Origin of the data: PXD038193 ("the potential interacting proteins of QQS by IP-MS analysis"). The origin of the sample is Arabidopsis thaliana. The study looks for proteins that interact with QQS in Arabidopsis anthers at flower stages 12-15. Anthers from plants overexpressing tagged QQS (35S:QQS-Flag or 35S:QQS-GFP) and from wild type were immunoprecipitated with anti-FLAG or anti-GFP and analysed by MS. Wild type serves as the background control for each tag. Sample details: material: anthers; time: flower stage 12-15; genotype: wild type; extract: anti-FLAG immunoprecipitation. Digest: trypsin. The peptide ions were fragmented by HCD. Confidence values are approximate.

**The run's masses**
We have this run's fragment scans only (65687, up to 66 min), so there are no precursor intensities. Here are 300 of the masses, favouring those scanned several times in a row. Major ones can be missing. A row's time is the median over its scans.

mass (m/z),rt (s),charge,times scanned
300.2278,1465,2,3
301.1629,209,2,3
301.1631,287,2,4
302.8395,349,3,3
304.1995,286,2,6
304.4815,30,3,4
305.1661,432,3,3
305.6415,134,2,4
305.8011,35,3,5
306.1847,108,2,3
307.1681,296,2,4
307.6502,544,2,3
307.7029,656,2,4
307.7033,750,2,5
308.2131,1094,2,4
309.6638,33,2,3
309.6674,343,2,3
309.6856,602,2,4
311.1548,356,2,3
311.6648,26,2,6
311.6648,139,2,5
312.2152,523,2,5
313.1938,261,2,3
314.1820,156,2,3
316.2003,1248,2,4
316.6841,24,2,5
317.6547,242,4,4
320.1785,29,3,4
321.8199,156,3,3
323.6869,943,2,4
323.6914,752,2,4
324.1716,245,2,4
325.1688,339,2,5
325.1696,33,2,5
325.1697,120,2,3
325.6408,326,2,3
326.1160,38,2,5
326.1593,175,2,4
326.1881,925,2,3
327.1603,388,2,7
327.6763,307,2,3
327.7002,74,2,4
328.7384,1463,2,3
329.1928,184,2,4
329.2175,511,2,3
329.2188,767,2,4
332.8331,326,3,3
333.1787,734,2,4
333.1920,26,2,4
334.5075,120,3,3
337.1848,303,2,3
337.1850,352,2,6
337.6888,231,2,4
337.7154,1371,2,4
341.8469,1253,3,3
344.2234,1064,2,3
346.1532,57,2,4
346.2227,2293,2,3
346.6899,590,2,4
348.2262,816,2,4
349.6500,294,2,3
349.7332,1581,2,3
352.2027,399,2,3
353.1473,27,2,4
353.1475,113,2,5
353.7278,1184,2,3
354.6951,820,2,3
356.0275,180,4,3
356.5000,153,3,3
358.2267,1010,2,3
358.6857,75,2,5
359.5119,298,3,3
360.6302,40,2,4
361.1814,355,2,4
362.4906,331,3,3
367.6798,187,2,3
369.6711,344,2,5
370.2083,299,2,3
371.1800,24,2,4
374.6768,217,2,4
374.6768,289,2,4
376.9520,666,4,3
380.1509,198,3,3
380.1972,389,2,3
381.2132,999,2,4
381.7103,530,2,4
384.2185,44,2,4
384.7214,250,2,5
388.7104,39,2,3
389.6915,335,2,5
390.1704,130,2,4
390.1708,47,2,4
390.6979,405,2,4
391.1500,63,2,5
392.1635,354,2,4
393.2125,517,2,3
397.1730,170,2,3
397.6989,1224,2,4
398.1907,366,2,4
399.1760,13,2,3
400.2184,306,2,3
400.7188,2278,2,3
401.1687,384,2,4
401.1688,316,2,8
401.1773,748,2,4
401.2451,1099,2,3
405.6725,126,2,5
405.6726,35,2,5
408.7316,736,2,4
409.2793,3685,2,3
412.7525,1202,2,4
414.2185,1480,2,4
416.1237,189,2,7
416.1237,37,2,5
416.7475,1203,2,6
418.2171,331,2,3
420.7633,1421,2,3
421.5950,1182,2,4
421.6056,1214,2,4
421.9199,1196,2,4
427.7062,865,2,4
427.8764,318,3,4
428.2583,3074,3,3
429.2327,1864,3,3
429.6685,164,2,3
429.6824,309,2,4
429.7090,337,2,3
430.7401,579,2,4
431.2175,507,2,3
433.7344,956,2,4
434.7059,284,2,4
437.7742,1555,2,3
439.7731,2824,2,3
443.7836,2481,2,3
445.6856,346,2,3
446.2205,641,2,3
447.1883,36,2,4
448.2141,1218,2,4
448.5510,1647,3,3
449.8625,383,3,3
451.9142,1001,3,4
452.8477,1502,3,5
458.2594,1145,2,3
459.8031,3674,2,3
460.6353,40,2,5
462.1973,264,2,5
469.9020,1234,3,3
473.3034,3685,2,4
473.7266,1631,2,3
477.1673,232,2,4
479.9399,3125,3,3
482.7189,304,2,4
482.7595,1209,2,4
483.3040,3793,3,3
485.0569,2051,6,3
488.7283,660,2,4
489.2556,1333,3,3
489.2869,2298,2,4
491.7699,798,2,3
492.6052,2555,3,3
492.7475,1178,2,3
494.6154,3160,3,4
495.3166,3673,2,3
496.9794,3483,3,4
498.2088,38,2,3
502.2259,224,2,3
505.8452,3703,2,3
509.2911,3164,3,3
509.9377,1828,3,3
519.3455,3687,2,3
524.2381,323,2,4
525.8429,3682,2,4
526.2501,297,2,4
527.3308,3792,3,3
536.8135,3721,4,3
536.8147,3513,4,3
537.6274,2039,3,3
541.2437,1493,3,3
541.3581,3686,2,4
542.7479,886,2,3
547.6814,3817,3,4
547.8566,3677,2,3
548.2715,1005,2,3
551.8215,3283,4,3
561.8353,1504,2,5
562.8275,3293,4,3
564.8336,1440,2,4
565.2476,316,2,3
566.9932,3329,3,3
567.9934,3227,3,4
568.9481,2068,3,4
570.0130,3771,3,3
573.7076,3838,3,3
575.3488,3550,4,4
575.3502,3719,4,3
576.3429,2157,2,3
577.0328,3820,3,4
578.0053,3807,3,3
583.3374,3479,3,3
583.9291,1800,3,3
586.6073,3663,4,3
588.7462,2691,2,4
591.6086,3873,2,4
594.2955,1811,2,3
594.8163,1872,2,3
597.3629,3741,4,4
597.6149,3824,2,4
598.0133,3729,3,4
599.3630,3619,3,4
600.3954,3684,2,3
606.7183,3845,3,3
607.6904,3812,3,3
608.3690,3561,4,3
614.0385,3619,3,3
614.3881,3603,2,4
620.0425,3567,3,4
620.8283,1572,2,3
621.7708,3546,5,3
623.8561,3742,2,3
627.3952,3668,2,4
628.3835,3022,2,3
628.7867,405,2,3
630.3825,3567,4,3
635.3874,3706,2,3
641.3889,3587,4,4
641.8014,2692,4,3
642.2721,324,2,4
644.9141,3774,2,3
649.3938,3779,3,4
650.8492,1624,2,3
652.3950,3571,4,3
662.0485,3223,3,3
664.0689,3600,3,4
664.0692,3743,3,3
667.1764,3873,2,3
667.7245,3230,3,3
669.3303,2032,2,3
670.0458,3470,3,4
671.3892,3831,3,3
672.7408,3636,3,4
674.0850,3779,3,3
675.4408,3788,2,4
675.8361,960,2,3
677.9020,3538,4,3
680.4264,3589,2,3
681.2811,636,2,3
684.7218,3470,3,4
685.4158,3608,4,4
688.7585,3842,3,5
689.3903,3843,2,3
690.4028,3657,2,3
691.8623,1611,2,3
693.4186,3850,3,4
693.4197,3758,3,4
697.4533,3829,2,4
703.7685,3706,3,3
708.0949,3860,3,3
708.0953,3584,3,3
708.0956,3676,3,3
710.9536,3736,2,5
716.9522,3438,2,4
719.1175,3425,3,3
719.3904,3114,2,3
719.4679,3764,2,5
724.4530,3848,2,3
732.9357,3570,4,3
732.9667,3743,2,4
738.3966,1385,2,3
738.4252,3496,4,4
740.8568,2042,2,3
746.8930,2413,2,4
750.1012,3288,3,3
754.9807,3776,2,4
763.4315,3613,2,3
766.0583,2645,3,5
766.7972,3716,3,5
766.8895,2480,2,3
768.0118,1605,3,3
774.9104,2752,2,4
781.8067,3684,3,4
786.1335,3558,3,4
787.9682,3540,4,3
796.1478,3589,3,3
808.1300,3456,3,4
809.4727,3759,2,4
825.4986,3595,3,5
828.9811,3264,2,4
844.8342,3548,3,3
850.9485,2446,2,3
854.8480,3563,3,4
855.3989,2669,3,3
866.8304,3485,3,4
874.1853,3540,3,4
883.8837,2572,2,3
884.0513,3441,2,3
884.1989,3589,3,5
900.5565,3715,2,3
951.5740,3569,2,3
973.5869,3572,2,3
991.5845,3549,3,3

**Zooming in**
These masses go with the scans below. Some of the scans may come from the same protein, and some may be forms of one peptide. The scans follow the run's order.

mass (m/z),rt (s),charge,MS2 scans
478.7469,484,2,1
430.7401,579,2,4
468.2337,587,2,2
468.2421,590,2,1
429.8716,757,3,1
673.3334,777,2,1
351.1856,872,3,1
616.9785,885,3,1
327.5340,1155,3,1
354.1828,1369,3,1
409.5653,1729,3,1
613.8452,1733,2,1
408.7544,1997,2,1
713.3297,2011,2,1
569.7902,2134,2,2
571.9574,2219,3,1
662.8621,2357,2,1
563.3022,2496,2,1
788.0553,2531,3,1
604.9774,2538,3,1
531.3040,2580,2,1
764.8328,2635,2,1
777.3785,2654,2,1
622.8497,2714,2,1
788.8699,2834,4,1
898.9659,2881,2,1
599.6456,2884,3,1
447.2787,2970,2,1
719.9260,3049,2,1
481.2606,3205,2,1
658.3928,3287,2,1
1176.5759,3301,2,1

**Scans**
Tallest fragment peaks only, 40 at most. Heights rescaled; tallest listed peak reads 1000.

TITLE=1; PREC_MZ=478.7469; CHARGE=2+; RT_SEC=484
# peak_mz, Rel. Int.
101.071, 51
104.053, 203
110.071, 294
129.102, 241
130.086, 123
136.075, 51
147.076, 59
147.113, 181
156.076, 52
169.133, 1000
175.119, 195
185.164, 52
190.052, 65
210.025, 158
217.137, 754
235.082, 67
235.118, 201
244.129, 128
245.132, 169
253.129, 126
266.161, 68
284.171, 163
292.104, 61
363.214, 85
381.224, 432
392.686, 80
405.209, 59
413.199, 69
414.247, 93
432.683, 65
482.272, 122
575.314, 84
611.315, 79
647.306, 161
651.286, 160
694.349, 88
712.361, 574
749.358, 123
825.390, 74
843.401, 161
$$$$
Possible sequences:
- LMTETPHK	high, 99%
From: UDP-D-apiose/UDP-D-xylose synthase 2 (AXS2, Q9SGE0)
Identified fragments:
147.113 → y1
284.171 → y2
381.224 → y3
482.272 → y4
611.315 → y5
712.361 → y6
843.401 → y7
245.132 → b2
129.102 → y1-H2O
130.086 → y1-NH3
266.161 → y2-H2O
363.214 → y3-H2O
694.349 → y6-H2O
825.390 → y7-H2O
413.199 → y7-H2O++
217.137 → a2
235.118 → int PH
104.053 → M immonium
110.071 → H immonium

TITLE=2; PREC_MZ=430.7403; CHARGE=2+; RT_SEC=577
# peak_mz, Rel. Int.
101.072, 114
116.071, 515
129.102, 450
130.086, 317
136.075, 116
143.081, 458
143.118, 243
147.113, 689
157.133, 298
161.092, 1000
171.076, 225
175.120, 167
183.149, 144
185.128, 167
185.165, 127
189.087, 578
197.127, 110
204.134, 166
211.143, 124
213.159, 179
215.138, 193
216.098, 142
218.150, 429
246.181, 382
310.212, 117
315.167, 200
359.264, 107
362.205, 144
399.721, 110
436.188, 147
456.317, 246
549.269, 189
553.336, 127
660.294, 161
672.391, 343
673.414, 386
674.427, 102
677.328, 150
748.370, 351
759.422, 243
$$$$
Possible sequences: none found

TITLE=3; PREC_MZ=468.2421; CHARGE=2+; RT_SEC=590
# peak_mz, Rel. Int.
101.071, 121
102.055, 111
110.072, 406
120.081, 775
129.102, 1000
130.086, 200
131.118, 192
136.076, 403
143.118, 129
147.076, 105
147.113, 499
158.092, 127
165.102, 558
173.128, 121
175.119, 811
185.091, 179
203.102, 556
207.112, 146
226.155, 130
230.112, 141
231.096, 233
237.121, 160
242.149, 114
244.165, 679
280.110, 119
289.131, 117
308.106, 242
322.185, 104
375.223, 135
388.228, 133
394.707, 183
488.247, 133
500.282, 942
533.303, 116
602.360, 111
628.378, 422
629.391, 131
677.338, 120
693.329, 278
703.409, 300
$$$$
Possible sequences:
- LQNQEFR at M+1	low, 50%
- FC[+57.0215]KPLDR	very low, 25%
Another sequence also explains some of the peaks.
From: Transducin family protein / WD-40 repeat family protein (At2g46560, F4IJ68), if the peptide is right
Identified fragments (top candidate):
175.119 → y1
322.185 → y2
693.329 → y5
242.149 → b2
158.092 → y1-NH3
101.071 → Q immonium
102.055 → E immonium
120.081 → F immonium

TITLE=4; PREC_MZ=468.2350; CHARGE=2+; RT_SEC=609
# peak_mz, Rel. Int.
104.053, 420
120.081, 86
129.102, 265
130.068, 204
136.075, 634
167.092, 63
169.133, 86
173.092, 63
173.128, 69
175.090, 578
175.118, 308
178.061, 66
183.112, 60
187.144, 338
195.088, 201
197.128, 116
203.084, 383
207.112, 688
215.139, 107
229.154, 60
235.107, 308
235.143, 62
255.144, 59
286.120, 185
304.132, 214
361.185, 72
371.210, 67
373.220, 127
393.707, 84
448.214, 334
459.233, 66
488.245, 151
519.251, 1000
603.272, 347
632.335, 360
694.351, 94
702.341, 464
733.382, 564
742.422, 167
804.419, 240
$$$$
Possible sequences:
- MATIASGER	high, 99%
From: F28J7.36 protein (F28J7.36, Q9SGI2)
Identified fragments:
175.118 → y1
361.185 → y3
448.214 → y4
519.251 → y5
632.335 → y6
733.382 → y7
804.419 → y8
203.084 → b2
304.132 → b3
393.707 → y8-H2O++
286.120 → b3-H2O
175.090 → a2
459.233 → prec-H2O++
173.092 → int AT
187.144 → int TI-CO
197.128 → int TI-H2O
215.139 → int TI
104.053 → M immonium

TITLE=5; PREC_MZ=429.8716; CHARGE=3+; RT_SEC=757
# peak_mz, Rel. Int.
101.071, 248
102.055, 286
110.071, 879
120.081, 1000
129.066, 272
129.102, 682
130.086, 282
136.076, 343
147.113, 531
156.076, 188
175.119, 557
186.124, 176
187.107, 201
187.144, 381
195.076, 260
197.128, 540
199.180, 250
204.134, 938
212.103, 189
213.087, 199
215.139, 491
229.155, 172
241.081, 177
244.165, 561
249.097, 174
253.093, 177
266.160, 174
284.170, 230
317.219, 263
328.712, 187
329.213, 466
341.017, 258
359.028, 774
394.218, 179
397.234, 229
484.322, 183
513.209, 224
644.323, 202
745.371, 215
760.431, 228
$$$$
Possible sequences:
- EIVDHYSGPDR	low, 55%
- GGGGVQMNGGPNGGK at M+1	very low, 10%
Another sequence also explains some of the peaks.
From: T3F20.1 protein (T3F20.1, Q9LPI3), if the peptide is right
Identified fragments (top candidate):
175.119 → y1
102.055 → a1
215.139 → a2
110.071 → H immonium
136.076 → Y immonium

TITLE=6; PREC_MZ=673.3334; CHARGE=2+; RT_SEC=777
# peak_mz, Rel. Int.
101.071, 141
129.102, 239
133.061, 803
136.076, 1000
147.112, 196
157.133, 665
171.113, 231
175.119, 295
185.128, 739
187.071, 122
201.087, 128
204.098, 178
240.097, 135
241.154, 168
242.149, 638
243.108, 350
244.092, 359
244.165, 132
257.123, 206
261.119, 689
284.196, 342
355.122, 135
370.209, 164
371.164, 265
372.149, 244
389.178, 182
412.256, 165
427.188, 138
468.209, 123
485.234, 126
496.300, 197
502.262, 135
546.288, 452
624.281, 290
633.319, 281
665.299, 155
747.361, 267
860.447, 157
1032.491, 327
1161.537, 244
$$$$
Possible sequences:
- LAEGDLNSPSTNK	high, 99%
From: Brefeldin A-inhibited guanine nucleotide-exchange protein 2 (BIG2, Q9LZX8)
Identified fragments:
147.112 → y1
546.288 → y5
633.319 → y6
747.361 → y7
860.447 → y8
1032.491 → y10
1161.537 → y11
185.128 → b2
129.102 → y1-H2O
468.209 → b5-H2O
157.133 → a2

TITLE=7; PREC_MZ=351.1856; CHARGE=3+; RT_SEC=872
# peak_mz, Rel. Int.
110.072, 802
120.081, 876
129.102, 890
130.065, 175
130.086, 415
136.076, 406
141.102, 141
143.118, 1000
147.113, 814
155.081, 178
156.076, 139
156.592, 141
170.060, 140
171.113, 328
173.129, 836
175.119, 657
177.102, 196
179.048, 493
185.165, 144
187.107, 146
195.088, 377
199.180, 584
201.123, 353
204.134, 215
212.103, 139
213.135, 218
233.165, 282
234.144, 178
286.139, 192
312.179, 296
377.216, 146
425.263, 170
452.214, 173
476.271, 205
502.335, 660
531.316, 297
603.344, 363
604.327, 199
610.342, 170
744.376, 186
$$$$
Possible sequences:
- IGHGFDLHR	high, 99%
From: 2-C-methyl-D-erythritol 2,4-cyclodiphosphate synthase, chloroplastic (ISPF, Q9CAK8)
Identified fragments:
175.119 → y1
312.179 → y2
156.592 → y2++
425.263 → y3
213.135 → y3++
744.376 → y6
171.113 → b2
143.118 → a2
110.072 → H immonium
120.081 → F immonium

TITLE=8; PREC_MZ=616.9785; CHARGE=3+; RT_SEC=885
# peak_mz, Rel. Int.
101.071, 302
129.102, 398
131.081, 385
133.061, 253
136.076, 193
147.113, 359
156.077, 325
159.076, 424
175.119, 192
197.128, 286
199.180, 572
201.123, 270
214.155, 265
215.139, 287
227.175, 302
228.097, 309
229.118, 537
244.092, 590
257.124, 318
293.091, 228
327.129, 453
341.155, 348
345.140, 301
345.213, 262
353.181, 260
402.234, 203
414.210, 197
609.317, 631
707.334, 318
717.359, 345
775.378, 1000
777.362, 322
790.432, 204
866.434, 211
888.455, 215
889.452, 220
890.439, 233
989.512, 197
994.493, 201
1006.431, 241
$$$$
Possible sequences:
- ASSAVDVNESVTSEKPTK	fairly high, 90%
From: 2-C-methyl-D-erythritol 2,4-cyclodiphosphate synthase, chloroplastic (ISPF, Q9CAK8)
Identified fragments:
147.113 → y1
345.213 → y3
790.432 → y7
717.359 → y13++
889.452 → y17++
159.076 → b2
129.102 → y1-H2O
228.097 → b3-H2O
131.081 → a2

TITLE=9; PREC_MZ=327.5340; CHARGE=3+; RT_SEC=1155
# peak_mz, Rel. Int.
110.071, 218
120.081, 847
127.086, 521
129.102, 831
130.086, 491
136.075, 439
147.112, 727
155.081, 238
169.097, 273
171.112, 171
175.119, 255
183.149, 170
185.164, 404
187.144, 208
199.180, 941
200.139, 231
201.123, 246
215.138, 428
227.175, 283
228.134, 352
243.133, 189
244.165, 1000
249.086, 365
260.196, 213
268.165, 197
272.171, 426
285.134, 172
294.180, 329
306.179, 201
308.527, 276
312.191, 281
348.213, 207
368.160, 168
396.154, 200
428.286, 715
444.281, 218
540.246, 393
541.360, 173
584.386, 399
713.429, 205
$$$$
Possible sequences:
- GPLEALRPK	high, 99%
From: hypothetical protein (AT9943_LOCUS5059, A0A7G2E7P8)
Identified fragments:
147.112 → y1
244.165 → y2
584.386 → y5
713.429 → y6
308.527 → y8+++
155.081 → b2
268.165 → b3
129.102 → y1-H2O
130.086 → y1-NH3
348.213 → y6-H2O++
127.086 → a2

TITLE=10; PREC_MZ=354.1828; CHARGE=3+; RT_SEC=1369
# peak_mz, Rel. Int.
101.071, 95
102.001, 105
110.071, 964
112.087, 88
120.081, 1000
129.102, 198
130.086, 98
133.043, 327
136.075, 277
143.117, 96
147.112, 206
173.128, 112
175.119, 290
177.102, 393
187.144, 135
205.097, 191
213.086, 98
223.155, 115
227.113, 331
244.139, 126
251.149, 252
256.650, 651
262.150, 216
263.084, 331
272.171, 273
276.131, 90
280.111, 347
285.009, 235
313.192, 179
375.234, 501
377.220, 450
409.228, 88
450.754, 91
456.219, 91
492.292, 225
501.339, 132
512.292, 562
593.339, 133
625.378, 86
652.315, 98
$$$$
Possible sequences:
- C[+57.0215]FGAIHLSR	high, 99%
From: Guanosine deaminase (GSDA, Q94BU8)
Identified fragments:
175.119 → y1
262.150 → y2
375.234 → y3
512.292 → y4
256.650 → y4++
625.378 → y5
313.192 → y5++
377.220 → y7++
450.754 → y8++
244.139 → y2-H2O
133.043 → a1
280.111 → a2
177.102 → int FG-CO
205.097 → int FG
223.155 → int IH-CO
251.149 → int IH
276.131 → int FGA
110.071 → H immonium
112.087 → R-NH3 immonium
120.081 → F immonium

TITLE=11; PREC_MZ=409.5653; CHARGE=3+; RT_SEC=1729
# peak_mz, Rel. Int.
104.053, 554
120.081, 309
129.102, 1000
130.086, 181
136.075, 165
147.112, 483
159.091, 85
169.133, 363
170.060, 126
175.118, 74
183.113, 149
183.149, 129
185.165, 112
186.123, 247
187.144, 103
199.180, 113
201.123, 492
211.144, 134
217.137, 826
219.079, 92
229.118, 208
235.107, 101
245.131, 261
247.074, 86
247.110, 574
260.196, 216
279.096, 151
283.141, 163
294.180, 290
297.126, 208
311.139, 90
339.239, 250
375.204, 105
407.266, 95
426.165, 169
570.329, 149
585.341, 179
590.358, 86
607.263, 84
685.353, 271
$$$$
Possible sequences:
- LDLDGKPIKPM	medium, 75%
From: UDP-D-apiose/UDP-D-xylose synthase 2 (AXS2, Q9SGE0), if the peptide is right
Identified fragments:
247.110 → y2
375.204 → y3
585.341 → y5
229.118 → b2
201.123 → a2
339.239 → int KPI
104.053 → M immonium

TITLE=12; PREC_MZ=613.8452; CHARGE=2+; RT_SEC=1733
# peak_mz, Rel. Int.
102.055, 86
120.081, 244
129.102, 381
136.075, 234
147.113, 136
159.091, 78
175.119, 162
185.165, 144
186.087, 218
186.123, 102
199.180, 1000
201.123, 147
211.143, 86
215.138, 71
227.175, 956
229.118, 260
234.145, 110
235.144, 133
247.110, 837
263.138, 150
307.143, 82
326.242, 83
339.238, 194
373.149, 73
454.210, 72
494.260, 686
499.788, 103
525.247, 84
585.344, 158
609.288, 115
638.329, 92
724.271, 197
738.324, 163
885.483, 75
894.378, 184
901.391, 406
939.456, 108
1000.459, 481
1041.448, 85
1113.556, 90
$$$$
Possible sequences:
- LDLDGKPIKPM	medium, 70%
From: UDP-D-apiose/UDP-D-xylose synthase 2 (AXS2, Q9SGE0), if the peptide is right
Identified fragments:
247.110 → y2
585.344 → y5
885.483 → y8
499.788 → y9++
229.118 → b2
201.123 → a2

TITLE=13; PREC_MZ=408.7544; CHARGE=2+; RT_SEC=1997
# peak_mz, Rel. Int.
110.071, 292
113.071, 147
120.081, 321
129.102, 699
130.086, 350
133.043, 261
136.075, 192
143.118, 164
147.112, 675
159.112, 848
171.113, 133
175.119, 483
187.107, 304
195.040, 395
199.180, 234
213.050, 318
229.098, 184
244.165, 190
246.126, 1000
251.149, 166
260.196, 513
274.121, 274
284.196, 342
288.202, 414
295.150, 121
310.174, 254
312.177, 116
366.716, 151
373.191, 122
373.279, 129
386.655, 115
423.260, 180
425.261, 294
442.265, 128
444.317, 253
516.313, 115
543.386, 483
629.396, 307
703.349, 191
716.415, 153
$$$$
Possible sequences:
- C[+57.0215]LVAILK	high, 99%
From: Brefeldin A-inhibited guanine nucleotide-exchange protein 2 (BIG2, Q9LZX8)
Identified fragments:
147.112 → y1
260.196 → y2
373.279 → y3
444.317 → y4
543.386 → y5
274.121 → b2
373.191 → b3
129.102 → y1-H2O
130.086 → y1-NH3
133.043 → a1
246.126 → a2
284.196 → int LVA

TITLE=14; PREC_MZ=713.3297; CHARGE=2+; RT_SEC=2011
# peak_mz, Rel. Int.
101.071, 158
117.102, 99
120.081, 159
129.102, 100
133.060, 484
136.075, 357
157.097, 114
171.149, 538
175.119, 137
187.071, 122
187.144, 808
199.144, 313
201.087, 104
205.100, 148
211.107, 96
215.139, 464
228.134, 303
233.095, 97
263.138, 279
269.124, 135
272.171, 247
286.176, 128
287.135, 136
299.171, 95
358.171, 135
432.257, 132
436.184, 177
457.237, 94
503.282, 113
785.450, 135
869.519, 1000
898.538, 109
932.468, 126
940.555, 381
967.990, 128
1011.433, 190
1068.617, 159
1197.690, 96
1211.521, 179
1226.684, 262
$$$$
Possible sequences:
- TLAEGFEEIC[+57.0215]EK	fairly high, 90%
From: T3F20.1 protein (T3F20.1, Q9LPI3)
Identified fragments:
436.184 → y3
1011.433 → y8
1211.521 → y10
215.139 → b2
286.176 → b3
129.102 → y1-H2O
187.144 → a2
120.081 → F immonium

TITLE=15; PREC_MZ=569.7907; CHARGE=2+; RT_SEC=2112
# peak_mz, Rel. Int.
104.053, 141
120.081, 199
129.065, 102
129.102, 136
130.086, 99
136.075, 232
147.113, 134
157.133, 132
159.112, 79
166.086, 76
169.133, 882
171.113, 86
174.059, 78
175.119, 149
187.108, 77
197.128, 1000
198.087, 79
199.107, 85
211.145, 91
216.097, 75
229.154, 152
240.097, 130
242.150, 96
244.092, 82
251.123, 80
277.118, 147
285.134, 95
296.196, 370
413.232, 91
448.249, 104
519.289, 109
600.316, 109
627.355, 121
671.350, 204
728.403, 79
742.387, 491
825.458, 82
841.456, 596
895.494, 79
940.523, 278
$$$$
Possible sequences:
- QDPEFYVLK	fairly high, 90%
From: UDP-D-apiose/UDP-D-xylose synthase 2 (AXS2, Q9SGE0)
Identified fragments:
147.113 → y1
895.494 → y7
448.249 → y7++
244.092 → b2
129.102 → y1-H2O
130.086 → y1-NH3
216.097 → a2
120.081 → F immonium
136.075 → Y immonium
Likely interfering peptide: VPVVAAYVYR/2 at m/z 568.82, with y1 175.119, b2 197.128, b3 296.196, y4 600.316, y5 671.350, y6 742.387, y7 841.456, y8 940.523

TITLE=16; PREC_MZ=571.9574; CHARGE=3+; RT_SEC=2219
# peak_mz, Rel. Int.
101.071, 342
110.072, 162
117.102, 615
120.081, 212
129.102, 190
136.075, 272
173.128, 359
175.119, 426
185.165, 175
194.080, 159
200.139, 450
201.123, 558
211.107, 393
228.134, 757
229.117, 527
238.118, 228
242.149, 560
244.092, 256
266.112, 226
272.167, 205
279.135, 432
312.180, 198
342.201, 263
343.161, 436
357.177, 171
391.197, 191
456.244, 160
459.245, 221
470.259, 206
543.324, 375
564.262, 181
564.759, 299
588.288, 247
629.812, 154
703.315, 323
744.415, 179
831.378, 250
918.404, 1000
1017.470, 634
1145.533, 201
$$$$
Possible sequences:
- VQDILQVSQDEFHR	high, 99%
From: F28J7.36 protein (F28J7.36, Q9SGI2)
Identified fragments:
175.119 → y1
312.180 → y2
459.245 → y3
588.288 → y4
703.315 → y5
831.378 → y6
918.404 → y7
1017.470 → y8
1145.533 → y9
629.812 → y10++
228.134 → b2
343.161 → b3
456.244 → b4
564.262 → y9-H2O++
564.759 → y9-NH3++
211.107 → b2-NH3
200.139 → a2
201.123 → int DI-CO
229.117 → int DI
242.149 → int LQ
244.092 → int QD
342.201 → int DIL
357.177 → int QDI
470.259 → int QDIL
101.071 → Q immonium
110.072 → H immonium
120.081 → F immonium

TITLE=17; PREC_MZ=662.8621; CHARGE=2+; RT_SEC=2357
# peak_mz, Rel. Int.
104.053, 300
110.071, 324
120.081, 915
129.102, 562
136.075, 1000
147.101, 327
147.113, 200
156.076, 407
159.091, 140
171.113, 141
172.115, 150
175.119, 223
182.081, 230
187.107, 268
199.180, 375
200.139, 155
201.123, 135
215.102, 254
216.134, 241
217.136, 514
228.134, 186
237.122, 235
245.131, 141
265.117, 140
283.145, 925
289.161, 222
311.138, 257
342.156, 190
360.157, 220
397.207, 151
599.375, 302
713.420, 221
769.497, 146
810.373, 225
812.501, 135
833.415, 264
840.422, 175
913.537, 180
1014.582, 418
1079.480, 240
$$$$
Possible sequences:
- FYTTVNPLLEK	high, 99%
From: Brefeldin A-inhibited guanine nucleotide-exchange protein 2 (BIG2, Q9LZX8)
Identified fragments:
147.113 → y1
599.375 → y5
713.420 → y6
913.537 → y8
1014.582 → y9
311.138 → b2
129.102 → y1-H2O
283.145 → a2
120.081 → F immonium
136.075 → Y immonium

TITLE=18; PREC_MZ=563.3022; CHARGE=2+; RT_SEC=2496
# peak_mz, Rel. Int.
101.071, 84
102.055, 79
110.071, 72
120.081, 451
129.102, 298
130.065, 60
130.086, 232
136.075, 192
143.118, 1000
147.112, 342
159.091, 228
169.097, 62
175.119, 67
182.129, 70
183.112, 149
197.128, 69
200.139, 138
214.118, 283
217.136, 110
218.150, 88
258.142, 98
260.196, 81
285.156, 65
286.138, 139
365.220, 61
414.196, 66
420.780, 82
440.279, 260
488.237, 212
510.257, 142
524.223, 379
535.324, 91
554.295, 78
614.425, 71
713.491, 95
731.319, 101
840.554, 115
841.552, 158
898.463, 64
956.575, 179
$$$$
Possible sequences:
- QVDTFGLFAK	high, 99%
From: Auxin transporter protein 1 (AUX1, Q96247)
Identified fragments:
147.112 → y1
218.150 → y2
365.220 → y3
535.324 → y5
898.463 → y8
129.102 → y1-H2O
130.086 → y1-NH3
101.071 → a1
200.139 → a2
554.295 → prec-H2O++
120.081 → F immonium

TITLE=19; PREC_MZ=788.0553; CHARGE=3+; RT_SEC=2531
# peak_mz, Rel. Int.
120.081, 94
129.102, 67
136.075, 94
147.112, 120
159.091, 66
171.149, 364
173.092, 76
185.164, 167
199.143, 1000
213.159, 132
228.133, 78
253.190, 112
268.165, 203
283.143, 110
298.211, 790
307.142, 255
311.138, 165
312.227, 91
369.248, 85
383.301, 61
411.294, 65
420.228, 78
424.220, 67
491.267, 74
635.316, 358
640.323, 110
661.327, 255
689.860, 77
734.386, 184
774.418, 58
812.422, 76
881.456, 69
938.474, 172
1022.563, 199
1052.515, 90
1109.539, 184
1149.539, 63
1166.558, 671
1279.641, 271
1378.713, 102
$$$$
Possible sequences: unassigned

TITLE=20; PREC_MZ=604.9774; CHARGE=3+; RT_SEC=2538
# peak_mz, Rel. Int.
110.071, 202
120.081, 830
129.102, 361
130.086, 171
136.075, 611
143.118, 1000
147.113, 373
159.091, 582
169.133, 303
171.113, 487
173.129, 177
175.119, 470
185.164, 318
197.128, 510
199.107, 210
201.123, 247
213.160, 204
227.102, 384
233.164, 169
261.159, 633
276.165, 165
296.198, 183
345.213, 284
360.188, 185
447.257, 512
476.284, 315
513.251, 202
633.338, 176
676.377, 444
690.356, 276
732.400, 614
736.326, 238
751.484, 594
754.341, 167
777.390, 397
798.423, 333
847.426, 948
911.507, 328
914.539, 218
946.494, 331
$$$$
Possible sequences:
- FM[+15.9949]TGTTVLVDGAQSLTR	fairly high, 90%
From: F28J7.36 protein (F28J7.36, Q9SGI2)
Identified fragments:
175.119 → y1
276.165 → y2
476.284 → y4
732.400 → y7
847.426 → y8
946.494 → y9
754.341 → b7
736.326 → b7-H2O
120.081 → F immonium

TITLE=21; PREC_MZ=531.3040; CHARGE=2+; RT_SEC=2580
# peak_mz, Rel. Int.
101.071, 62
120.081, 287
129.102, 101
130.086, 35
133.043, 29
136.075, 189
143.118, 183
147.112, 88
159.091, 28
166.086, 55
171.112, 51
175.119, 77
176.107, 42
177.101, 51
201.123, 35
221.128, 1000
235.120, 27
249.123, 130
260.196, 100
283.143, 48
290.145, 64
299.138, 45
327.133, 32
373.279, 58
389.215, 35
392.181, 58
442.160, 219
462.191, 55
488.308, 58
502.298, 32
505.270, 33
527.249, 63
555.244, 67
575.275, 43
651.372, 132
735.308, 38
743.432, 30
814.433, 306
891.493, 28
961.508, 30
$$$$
Possible sequences:
- GIEFLINAGK	fairly high, 90%
From: Brefeldin A-inhibited guanine nucleotide-exchange protein 2 (BIG2, Q9LZX8)
Identified fragments:
147.112 → y1
389.215 → y4
502.298 → y5
891.493 → y8
171.112 → b2
129.102 → y1-H2O
130.086 → y1-NH3
143.118 → a2
120.081 → F immonium
Likely interfering peptide: TFYYDILK/2 at m/z 531.78, with b2 249.123, y2 260.196, y3 373.279, y4 488.308, y5 651.372, y6 814.433, y7 961.508

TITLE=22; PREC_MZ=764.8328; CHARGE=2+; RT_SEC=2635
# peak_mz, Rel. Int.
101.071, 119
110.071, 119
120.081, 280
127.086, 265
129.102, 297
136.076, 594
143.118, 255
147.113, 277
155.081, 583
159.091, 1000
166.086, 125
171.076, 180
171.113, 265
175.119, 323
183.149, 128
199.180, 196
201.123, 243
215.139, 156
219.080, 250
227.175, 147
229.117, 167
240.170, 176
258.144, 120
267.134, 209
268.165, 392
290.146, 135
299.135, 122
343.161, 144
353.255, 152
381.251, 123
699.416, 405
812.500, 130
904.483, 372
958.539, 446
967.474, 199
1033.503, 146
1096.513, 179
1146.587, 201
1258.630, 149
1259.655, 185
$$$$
Possible sequences:
- DMWEDTSFQLEK	fairly high, 90%
From: Probable phosphoribosylformylglycinamidine synthase, chloroplastic/mitochondrial (At1g74260, Q9M8D3)
Identified fragments:
147.113 → y1
967.474 → y8
1096.513 → y9
129.102 → y1-H2O
258.144 → y2-H2O
219.080 → a2
101.071 → Q immonium
120.081 → F immonium
159.091 → W immonium

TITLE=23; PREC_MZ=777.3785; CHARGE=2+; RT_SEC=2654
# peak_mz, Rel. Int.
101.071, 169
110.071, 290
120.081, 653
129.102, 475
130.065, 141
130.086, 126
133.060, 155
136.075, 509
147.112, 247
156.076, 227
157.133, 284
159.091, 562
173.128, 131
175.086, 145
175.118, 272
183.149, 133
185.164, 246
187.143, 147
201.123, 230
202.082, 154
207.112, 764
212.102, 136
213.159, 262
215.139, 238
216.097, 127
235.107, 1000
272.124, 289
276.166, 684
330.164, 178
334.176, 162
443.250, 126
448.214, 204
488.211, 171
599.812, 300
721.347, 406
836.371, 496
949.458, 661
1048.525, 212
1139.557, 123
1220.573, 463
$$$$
Possible sequences:
- SFVGDVIDSSVGDTR	high, 99%
From: BTB/POZ domain-containing protein At2g04740 (At2g04740, Q9SJ85)
Identified fragments:
175.118 → y1
276.166 → y2
448.214 → y4
721.347 → y7
836.371 → y8
949.458 → y9
1048.525 → y10
1220.573 → y12
235.107 → b2
334.176 → b3
488.211 → b5-H2O
207.112 → a2
185.164 → int VI-CO
213.159 → int VI
272.124 → int VGD
120.081 → F immonium

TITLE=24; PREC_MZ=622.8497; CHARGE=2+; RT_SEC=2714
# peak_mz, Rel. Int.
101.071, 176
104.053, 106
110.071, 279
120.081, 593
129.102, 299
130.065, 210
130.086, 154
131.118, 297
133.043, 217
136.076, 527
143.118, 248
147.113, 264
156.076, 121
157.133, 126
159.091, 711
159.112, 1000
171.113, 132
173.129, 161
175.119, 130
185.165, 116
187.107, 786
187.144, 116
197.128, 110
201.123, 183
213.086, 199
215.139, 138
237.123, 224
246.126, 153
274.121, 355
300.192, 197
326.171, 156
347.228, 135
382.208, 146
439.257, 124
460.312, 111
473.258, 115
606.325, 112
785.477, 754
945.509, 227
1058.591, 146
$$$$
Possible sequences:
- SVLC[+57.0215]PDILLSK	high, 99%
From: Transducin family protein / WD-40 repeat family protein (At2g46560, F4IJ68)
Identified fragments:
147.113 → y1
347.228 → y3
460.312 → y4
785.477 → y7
945.509 → y8
473.258 → y8++
1058.591 → y9
187.107 → b2
300.192 → b3
129.102 → y1-H2O
130.086 → y1-NH3
159.112 → a2
326.171 → int PDI
439.257 → int PDIL
133.043 → C(cam) immonium

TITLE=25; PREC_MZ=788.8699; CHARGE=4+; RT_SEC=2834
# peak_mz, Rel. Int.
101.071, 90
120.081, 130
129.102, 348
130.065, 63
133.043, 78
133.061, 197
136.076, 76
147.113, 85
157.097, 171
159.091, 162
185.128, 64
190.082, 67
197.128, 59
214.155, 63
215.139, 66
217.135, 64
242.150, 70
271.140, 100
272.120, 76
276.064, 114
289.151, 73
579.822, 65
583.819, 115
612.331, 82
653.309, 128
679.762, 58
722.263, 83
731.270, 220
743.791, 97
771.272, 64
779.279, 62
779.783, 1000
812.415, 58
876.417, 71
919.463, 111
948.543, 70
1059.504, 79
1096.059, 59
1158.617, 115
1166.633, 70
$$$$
Possible sequences:
- GVDC[+57.0215]GDGGPFGAVIVHNNEVVASC[+57.0215]HNMVLK	low, 60%
From: Guanosine deaminase (GSDA, Q94BU8), if the peptide is right
Identified fragments:
147.113 → y1
1059.504 → y9
876.417 → y15++
1096.059 → y20++
812.415 → y22+++
157.097 → b2
129.102 → a2
120.081 → F immonium
133.043 → C(cam) immonium

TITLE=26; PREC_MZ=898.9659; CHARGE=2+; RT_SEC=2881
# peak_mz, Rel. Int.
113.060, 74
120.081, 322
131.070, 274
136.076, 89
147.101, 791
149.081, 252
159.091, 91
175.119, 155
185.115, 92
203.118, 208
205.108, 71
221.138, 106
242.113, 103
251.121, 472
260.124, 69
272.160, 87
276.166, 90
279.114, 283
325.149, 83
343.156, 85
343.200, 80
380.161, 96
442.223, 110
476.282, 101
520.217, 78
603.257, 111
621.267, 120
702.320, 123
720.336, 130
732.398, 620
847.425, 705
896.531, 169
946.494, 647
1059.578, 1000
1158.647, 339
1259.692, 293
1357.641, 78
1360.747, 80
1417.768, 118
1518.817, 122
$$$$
Against scan 20, the neutral mass is about 15.99 Da lighter. Recurring here: scan 20's y1, y2, y4, y7, y8 and y9.
Possible sequences:
- FMTGTTVLVDGAQSLTR	high, 99%
From: F28J7.36 protein (F28J7.36, Q9SGI2)
Identified fragments:
175.119 → y1
276.166 → y2
476.282 → y4
732.398 → y7
847.425 → y8
946.494 → y9
1059.578 → y10
1158.647 → y11
1259.692 → y12
1360.747 → y13
1417.768 → y14
1518.817 → y15
279.114 → b2
380.161 → b3
520.217 → b5-H2O
621.267 → b6-H2O
720.336 → b7-H2O
251.121 → a2
242.113 → int TGT-H2O
260.124 → int TGT
120.081 → F immonium

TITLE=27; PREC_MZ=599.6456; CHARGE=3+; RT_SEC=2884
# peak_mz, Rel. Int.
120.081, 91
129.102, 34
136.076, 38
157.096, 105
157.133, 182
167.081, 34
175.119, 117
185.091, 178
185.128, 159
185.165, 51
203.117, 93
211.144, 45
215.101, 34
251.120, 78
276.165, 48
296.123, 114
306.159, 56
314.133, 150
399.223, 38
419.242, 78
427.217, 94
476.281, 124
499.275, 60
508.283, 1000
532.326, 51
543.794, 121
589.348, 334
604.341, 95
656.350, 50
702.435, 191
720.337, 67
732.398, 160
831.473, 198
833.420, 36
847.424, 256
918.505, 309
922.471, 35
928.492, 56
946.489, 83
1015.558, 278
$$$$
Same neutral mass as scan 26, in a different charge state and at about the same time. Shared peaks include scan 26's y1, y2, y4, y7, y8 and y9.
Possible sequences:
- FMTGTTVLVDGAQSLTR	fairly high, 90%
From: F28J7.36 protein (F28J7.36, Q9SGI2)
Identified fragments:
175.119 → y1
276.165 → y2
476.281 → y4
604.341 → y5
732.398 → y7
847.424 → y8
946.489 → y9
928.492 → y9-H2O
720.337 → b7-H2O
833.420 → b8-H2O
251.120 → a2
120.081 → F immonium

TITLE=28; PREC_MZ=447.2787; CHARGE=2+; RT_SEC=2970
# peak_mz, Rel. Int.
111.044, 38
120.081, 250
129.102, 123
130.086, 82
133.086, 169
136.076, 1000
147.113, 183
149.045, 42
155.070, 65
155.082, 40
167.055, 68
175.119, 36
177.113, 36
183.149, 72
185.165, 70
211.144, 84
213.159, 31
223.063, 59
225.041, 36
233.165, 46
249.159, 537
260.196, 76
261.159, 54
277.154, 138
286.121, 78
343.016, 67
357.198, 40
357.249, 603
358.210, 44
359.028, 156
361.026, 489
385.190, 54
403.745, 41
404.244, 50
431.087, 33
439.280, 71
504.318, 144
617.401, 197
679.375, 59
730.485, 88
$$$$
Possible sequences:
- YLLFPLK	high, 99%
From: BTB/POZ domain-containing protein At2g04740 (At2g04740, Q9SJ85)
Identified fragments:
147.113 → y1
260.196 → y2
357.249 → y3
504.318 → y4
617.401 → y5
730.485 → y6
277.154 → b2
129.102 → y1-H2O
130.086 → y1-NH3
249.159 → a2
183.149 → int PL-CO
211.144 → int PL
233.165 → int LF-CO
261.159 → int LF
358.210 → int LFP
120.081 → F immonium
136.076 → Y immonium

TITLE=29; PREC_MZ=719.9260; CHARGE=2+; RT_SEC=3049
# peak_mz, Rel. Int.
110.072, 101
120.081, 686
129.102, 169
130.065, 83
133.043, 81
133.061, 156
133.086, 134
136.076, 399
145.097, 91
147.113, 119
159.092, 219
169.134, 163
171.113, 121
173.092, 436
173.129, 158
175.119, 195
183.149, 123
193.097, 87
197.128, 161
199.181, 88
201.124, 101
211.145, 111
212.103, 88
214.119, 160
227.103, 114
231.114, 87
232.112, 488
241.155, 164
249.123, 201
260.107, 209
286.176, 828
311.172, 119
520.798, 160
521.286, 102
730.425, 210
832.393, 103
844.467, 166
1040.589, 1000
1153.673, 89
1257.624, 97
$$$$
Possible sequences:
- TAILPVNPTFLPR	high, 99%
From: T3F20.1 protein (T3F20.1, Q9LPI3) (or a close relative)
Identified fragments:
175.119 → y1
730.425 → y6
844.467 → y7
1040.589 → y9
520.798 → y9++
1153.673 → y10
173.092 → b2
286.176 → b3
145.097 → a2
169.134 → int PV-CO
183.149 → int LP-CO
197.128 → int PV
211.145 → int LP
212.103 → int NP
214.119 → int VN
231.114 → int TF-H2O
249.123 → int TF
311.172 → int PVN
120.081 → F immonium

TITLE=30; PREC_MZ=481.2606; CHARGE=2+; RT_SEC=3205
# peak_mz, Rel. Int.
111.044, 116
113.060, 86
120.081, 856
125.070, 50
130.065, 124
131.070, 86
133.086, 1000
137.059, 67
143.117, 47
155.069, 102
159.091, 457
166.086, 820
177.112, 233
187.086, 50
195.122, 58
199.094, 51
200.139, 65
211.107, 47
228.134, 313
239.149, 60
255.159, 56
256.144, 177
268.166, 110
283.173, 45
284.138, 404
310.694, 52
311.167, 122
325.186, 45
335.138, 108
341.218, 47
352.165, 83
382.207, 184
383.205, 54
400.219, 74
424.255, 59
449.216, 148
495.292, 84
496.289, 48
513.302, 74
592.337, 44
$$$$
Possible sequences:
- INLTAPWF	high, 98%
From: F28J7.36 protein (F28J7.36, Q9SGI2)
Identified fragments:
166.086 → y1
352.165 → y2
449.216 → y3
228.134 → b2
341.218 → b3
513.302 → b5
211.107 → b2-NH3
424.255 → b4-H2O
495.292 → b5-H2O
200.139 → a2
256.144 → int PW-CO
284.138 → int PW
400.219 → int NLTA
120.081 → F immonium
159.091 → W immonium

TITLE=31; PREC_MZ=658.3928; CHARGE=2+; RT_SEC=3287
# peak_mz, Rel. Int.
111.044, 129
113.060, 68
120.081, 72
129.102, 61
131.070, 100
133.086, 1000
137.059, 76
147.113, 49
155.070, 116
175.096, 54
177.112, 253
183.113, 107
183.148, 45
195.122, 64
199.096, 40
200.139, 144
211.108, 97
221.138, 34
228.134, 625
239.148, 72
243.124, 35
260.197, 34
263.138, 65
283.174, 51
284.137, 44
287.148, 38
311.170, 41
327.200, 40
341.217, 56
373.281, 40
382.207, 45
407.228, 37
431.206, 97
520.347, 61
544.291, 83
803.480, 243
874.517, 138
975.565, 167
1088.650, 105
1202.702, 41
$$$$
Compared with scan 30, the neutral mass is about 354.26 Da heavier. Shared peaks include scan 30's b2 and b3. Shifted by that mass: scan 30's y1 to 520.347 (y4 here), y3 to 803.480 (y6 here).
Possible sequences:
- INLTAPWFLLK	high, 99%
From: F28J7.36 protein (F28J7.36, Q9SGI2)
Identified fragments:
147.113 → y1
260.197 → y2
373.281 → y3
520.347 → y4
803.480 → y6
874.517 → y7
975.565 → y8
1088.650 → y9
1202.702 → y10
228.134 → b2
341.217 → b3
129.102 → y1-H2O
211.108 → b2-NH3
200.139 → a2
284.137 → int PW
431.206 → int PWF
544.291 → int PWFL
120.081 → F immonium

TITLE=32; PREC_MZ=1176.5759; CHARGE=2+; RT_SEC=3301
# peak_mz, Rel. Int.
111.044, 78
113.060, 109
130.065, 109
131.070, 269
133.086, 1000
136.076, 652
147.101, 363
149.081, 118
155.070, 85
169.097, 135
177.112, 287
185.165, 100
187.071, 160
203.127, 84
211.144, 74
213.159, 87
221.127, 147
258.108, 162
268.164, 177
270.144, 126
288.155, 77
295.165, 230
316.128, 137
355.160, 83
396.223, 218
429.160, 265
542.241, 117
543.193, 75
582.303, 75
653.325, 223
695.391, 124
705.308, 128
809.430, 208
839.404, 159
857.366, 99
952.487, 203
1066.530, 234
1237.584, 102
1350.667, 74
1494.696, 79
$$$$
Possible sequences:
- DAAPLGQWLNPDTDLYSTVIY	high, 99%
From: F28J7.36 protein (F28J7.36, Q9SGI2)
Identified fragments:
295.165 → y2
187.071 → b2
258.108 → b3
355.160 → b4
653.325 → b7
839.404 → b8
952.487 → b9
1066.530 → b10
1494.696 → b14
268.164 → int PLG
270.144 → int STV-H2O
288.155 → int STV
396.223 → int PLGQ
429.160 → int PDTD
542.241 → int PDTDL
582.303 → int PLGQW
695.391 → int PLGQWL
705.308 → int PDTDLY
136.076 → Y immonium

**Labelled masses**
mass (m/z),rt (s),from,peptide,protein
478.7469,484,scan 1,LMTETPHK,AXS2
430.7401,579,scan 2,unlabelled,-
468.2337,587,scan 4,MATIASGER,F28J7.36
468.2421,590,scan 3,LQNQEFR at M+1 (only a guess),"Transducin family protein / WD-40 repeat family protein (F4IJ68), if the peptide is right"
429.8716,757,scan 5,EIVDHYSGPDR (uncertain),"T3F20.1, if the peptide is right"
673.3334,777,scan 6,LAEGDLNSPSTNK,BIG2
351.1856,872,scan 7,IGHGFDLHR,ISPF
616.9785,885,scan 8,ASSAVDVNESVTSEKPTK,ISPF
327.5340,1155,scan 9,GPLEALRPK,hypothetical protein (A0A7G2E7P8)
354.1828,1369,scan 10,C[+57.0215]FGAIHLSR,GSDA
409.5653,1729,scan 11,LDLDGKPIKPM (uncertain),"AXS2, if the peptide is right"
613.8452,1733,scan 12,LDLDGKPIKPM (uncertain),"AXS2, if the peptide is right"
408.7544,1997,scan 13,C[+57.0215]LVAILK,BIG2
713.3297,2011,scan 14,TLAEGFEEIC[+57.0215]EK,T3F20.1
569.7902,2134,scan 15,QDPEFYVLK,AXS2
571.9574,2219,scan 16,VQDILQVSQDEFHR,F28J7.36
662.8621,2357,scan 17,FYTTVNPLLEK,BIG2
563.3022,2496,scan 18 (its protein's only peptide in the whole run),QVDTFGLFAK,AUX1 (rests on one peptide)
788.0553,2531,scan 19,unlabelled,-
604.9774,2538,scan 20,FM[+15.9949]TGTTVLVDGAQSLTR,F28J7.36
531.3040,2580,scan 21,GIEFLINAGK,BIG2
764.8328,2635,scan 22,DMWEDTSFQLEK,At1g74260
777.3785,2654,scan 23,SFVGDVIDSSVGDTR,At2g04740
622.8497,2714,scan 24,SVLC[+57.0215]PDILLSK,Transducin family protein / WD-40 repeat family protein (F4IJ68)
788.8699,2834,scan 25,GVDC[+57.0215]GDGGPFGAVIVHNNEVVASC[+57.0215]HNMVLK (uncertain),"GSDA, if the peptide is right"
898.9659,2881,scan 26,FMTGTTVLVDGAQSLTR,F28J7.36
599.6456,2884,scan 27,FMTGTTVLVDGAQSLTR,F28J7.36
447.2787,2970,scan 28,YLLFPLK,At2g04740
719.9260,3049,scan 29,TAILPVNPTFLPR,T3F20.1 (or a close relative)
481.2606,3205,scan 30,INLTAPWF,F28J7.36
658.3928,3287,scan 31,INLTAPWFLLK,F28J7.36
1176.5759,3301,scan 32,DAAPLGQWLNPDTDLYSTVIY,F28J7.36

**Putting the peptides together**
- Scans 1 and 15: 2 peptides of UDP-D-apiose/UDP-D-xylose synthase 2 (AXS2, Q9SGE0). These scans cover residues 37-44 and 159-167 of its 389 residues. Scans 11 and 12 may belong here too.
- Scans 4, 16, 20, 26, 27, 30, 31 and 32: 6 peptides of F28J7.36 protein (F28J7.36, Q9SGI2). These scans cover residues 130-143, 147-157, 175-183, 245-265 and 273-289 of its 296 residues.
- Scans 6, 13, 17 and 21: 4 peptides of Brefeldin A-inhibited guanine nucleotide-exchange protein 2 (BIG2, Q9LZX8). These scans cover residues 542-548, 635-644, 1300-1312 and 1453-1463 of its 1793 residues.
- Scans 7 and 8: 2 peptides of 2-C-methyl-D-erythritol 2,4-cyclodiphosphate synthase, chloroplastic (ISPF, Q9CAK8). These scans cover residues 54-71 and 77-85 of its 231 residues.
- Scans 14 and 29: 2 peptides of T3F20.1 protein (T3F20.1, Q9LPI3). These scans cover residues 148-160 and 661-672 of its 829 residues. 1 of the peptides could also come from a close relative. Scan 5 may belong here too.
- Scans 23 and 28: 2 peptides of BTB/POZ domain-containing protein At2g04740 (At2g04740, Q9SJ85). These scans cover residues 315-329 and 428-434 of its 578 residues.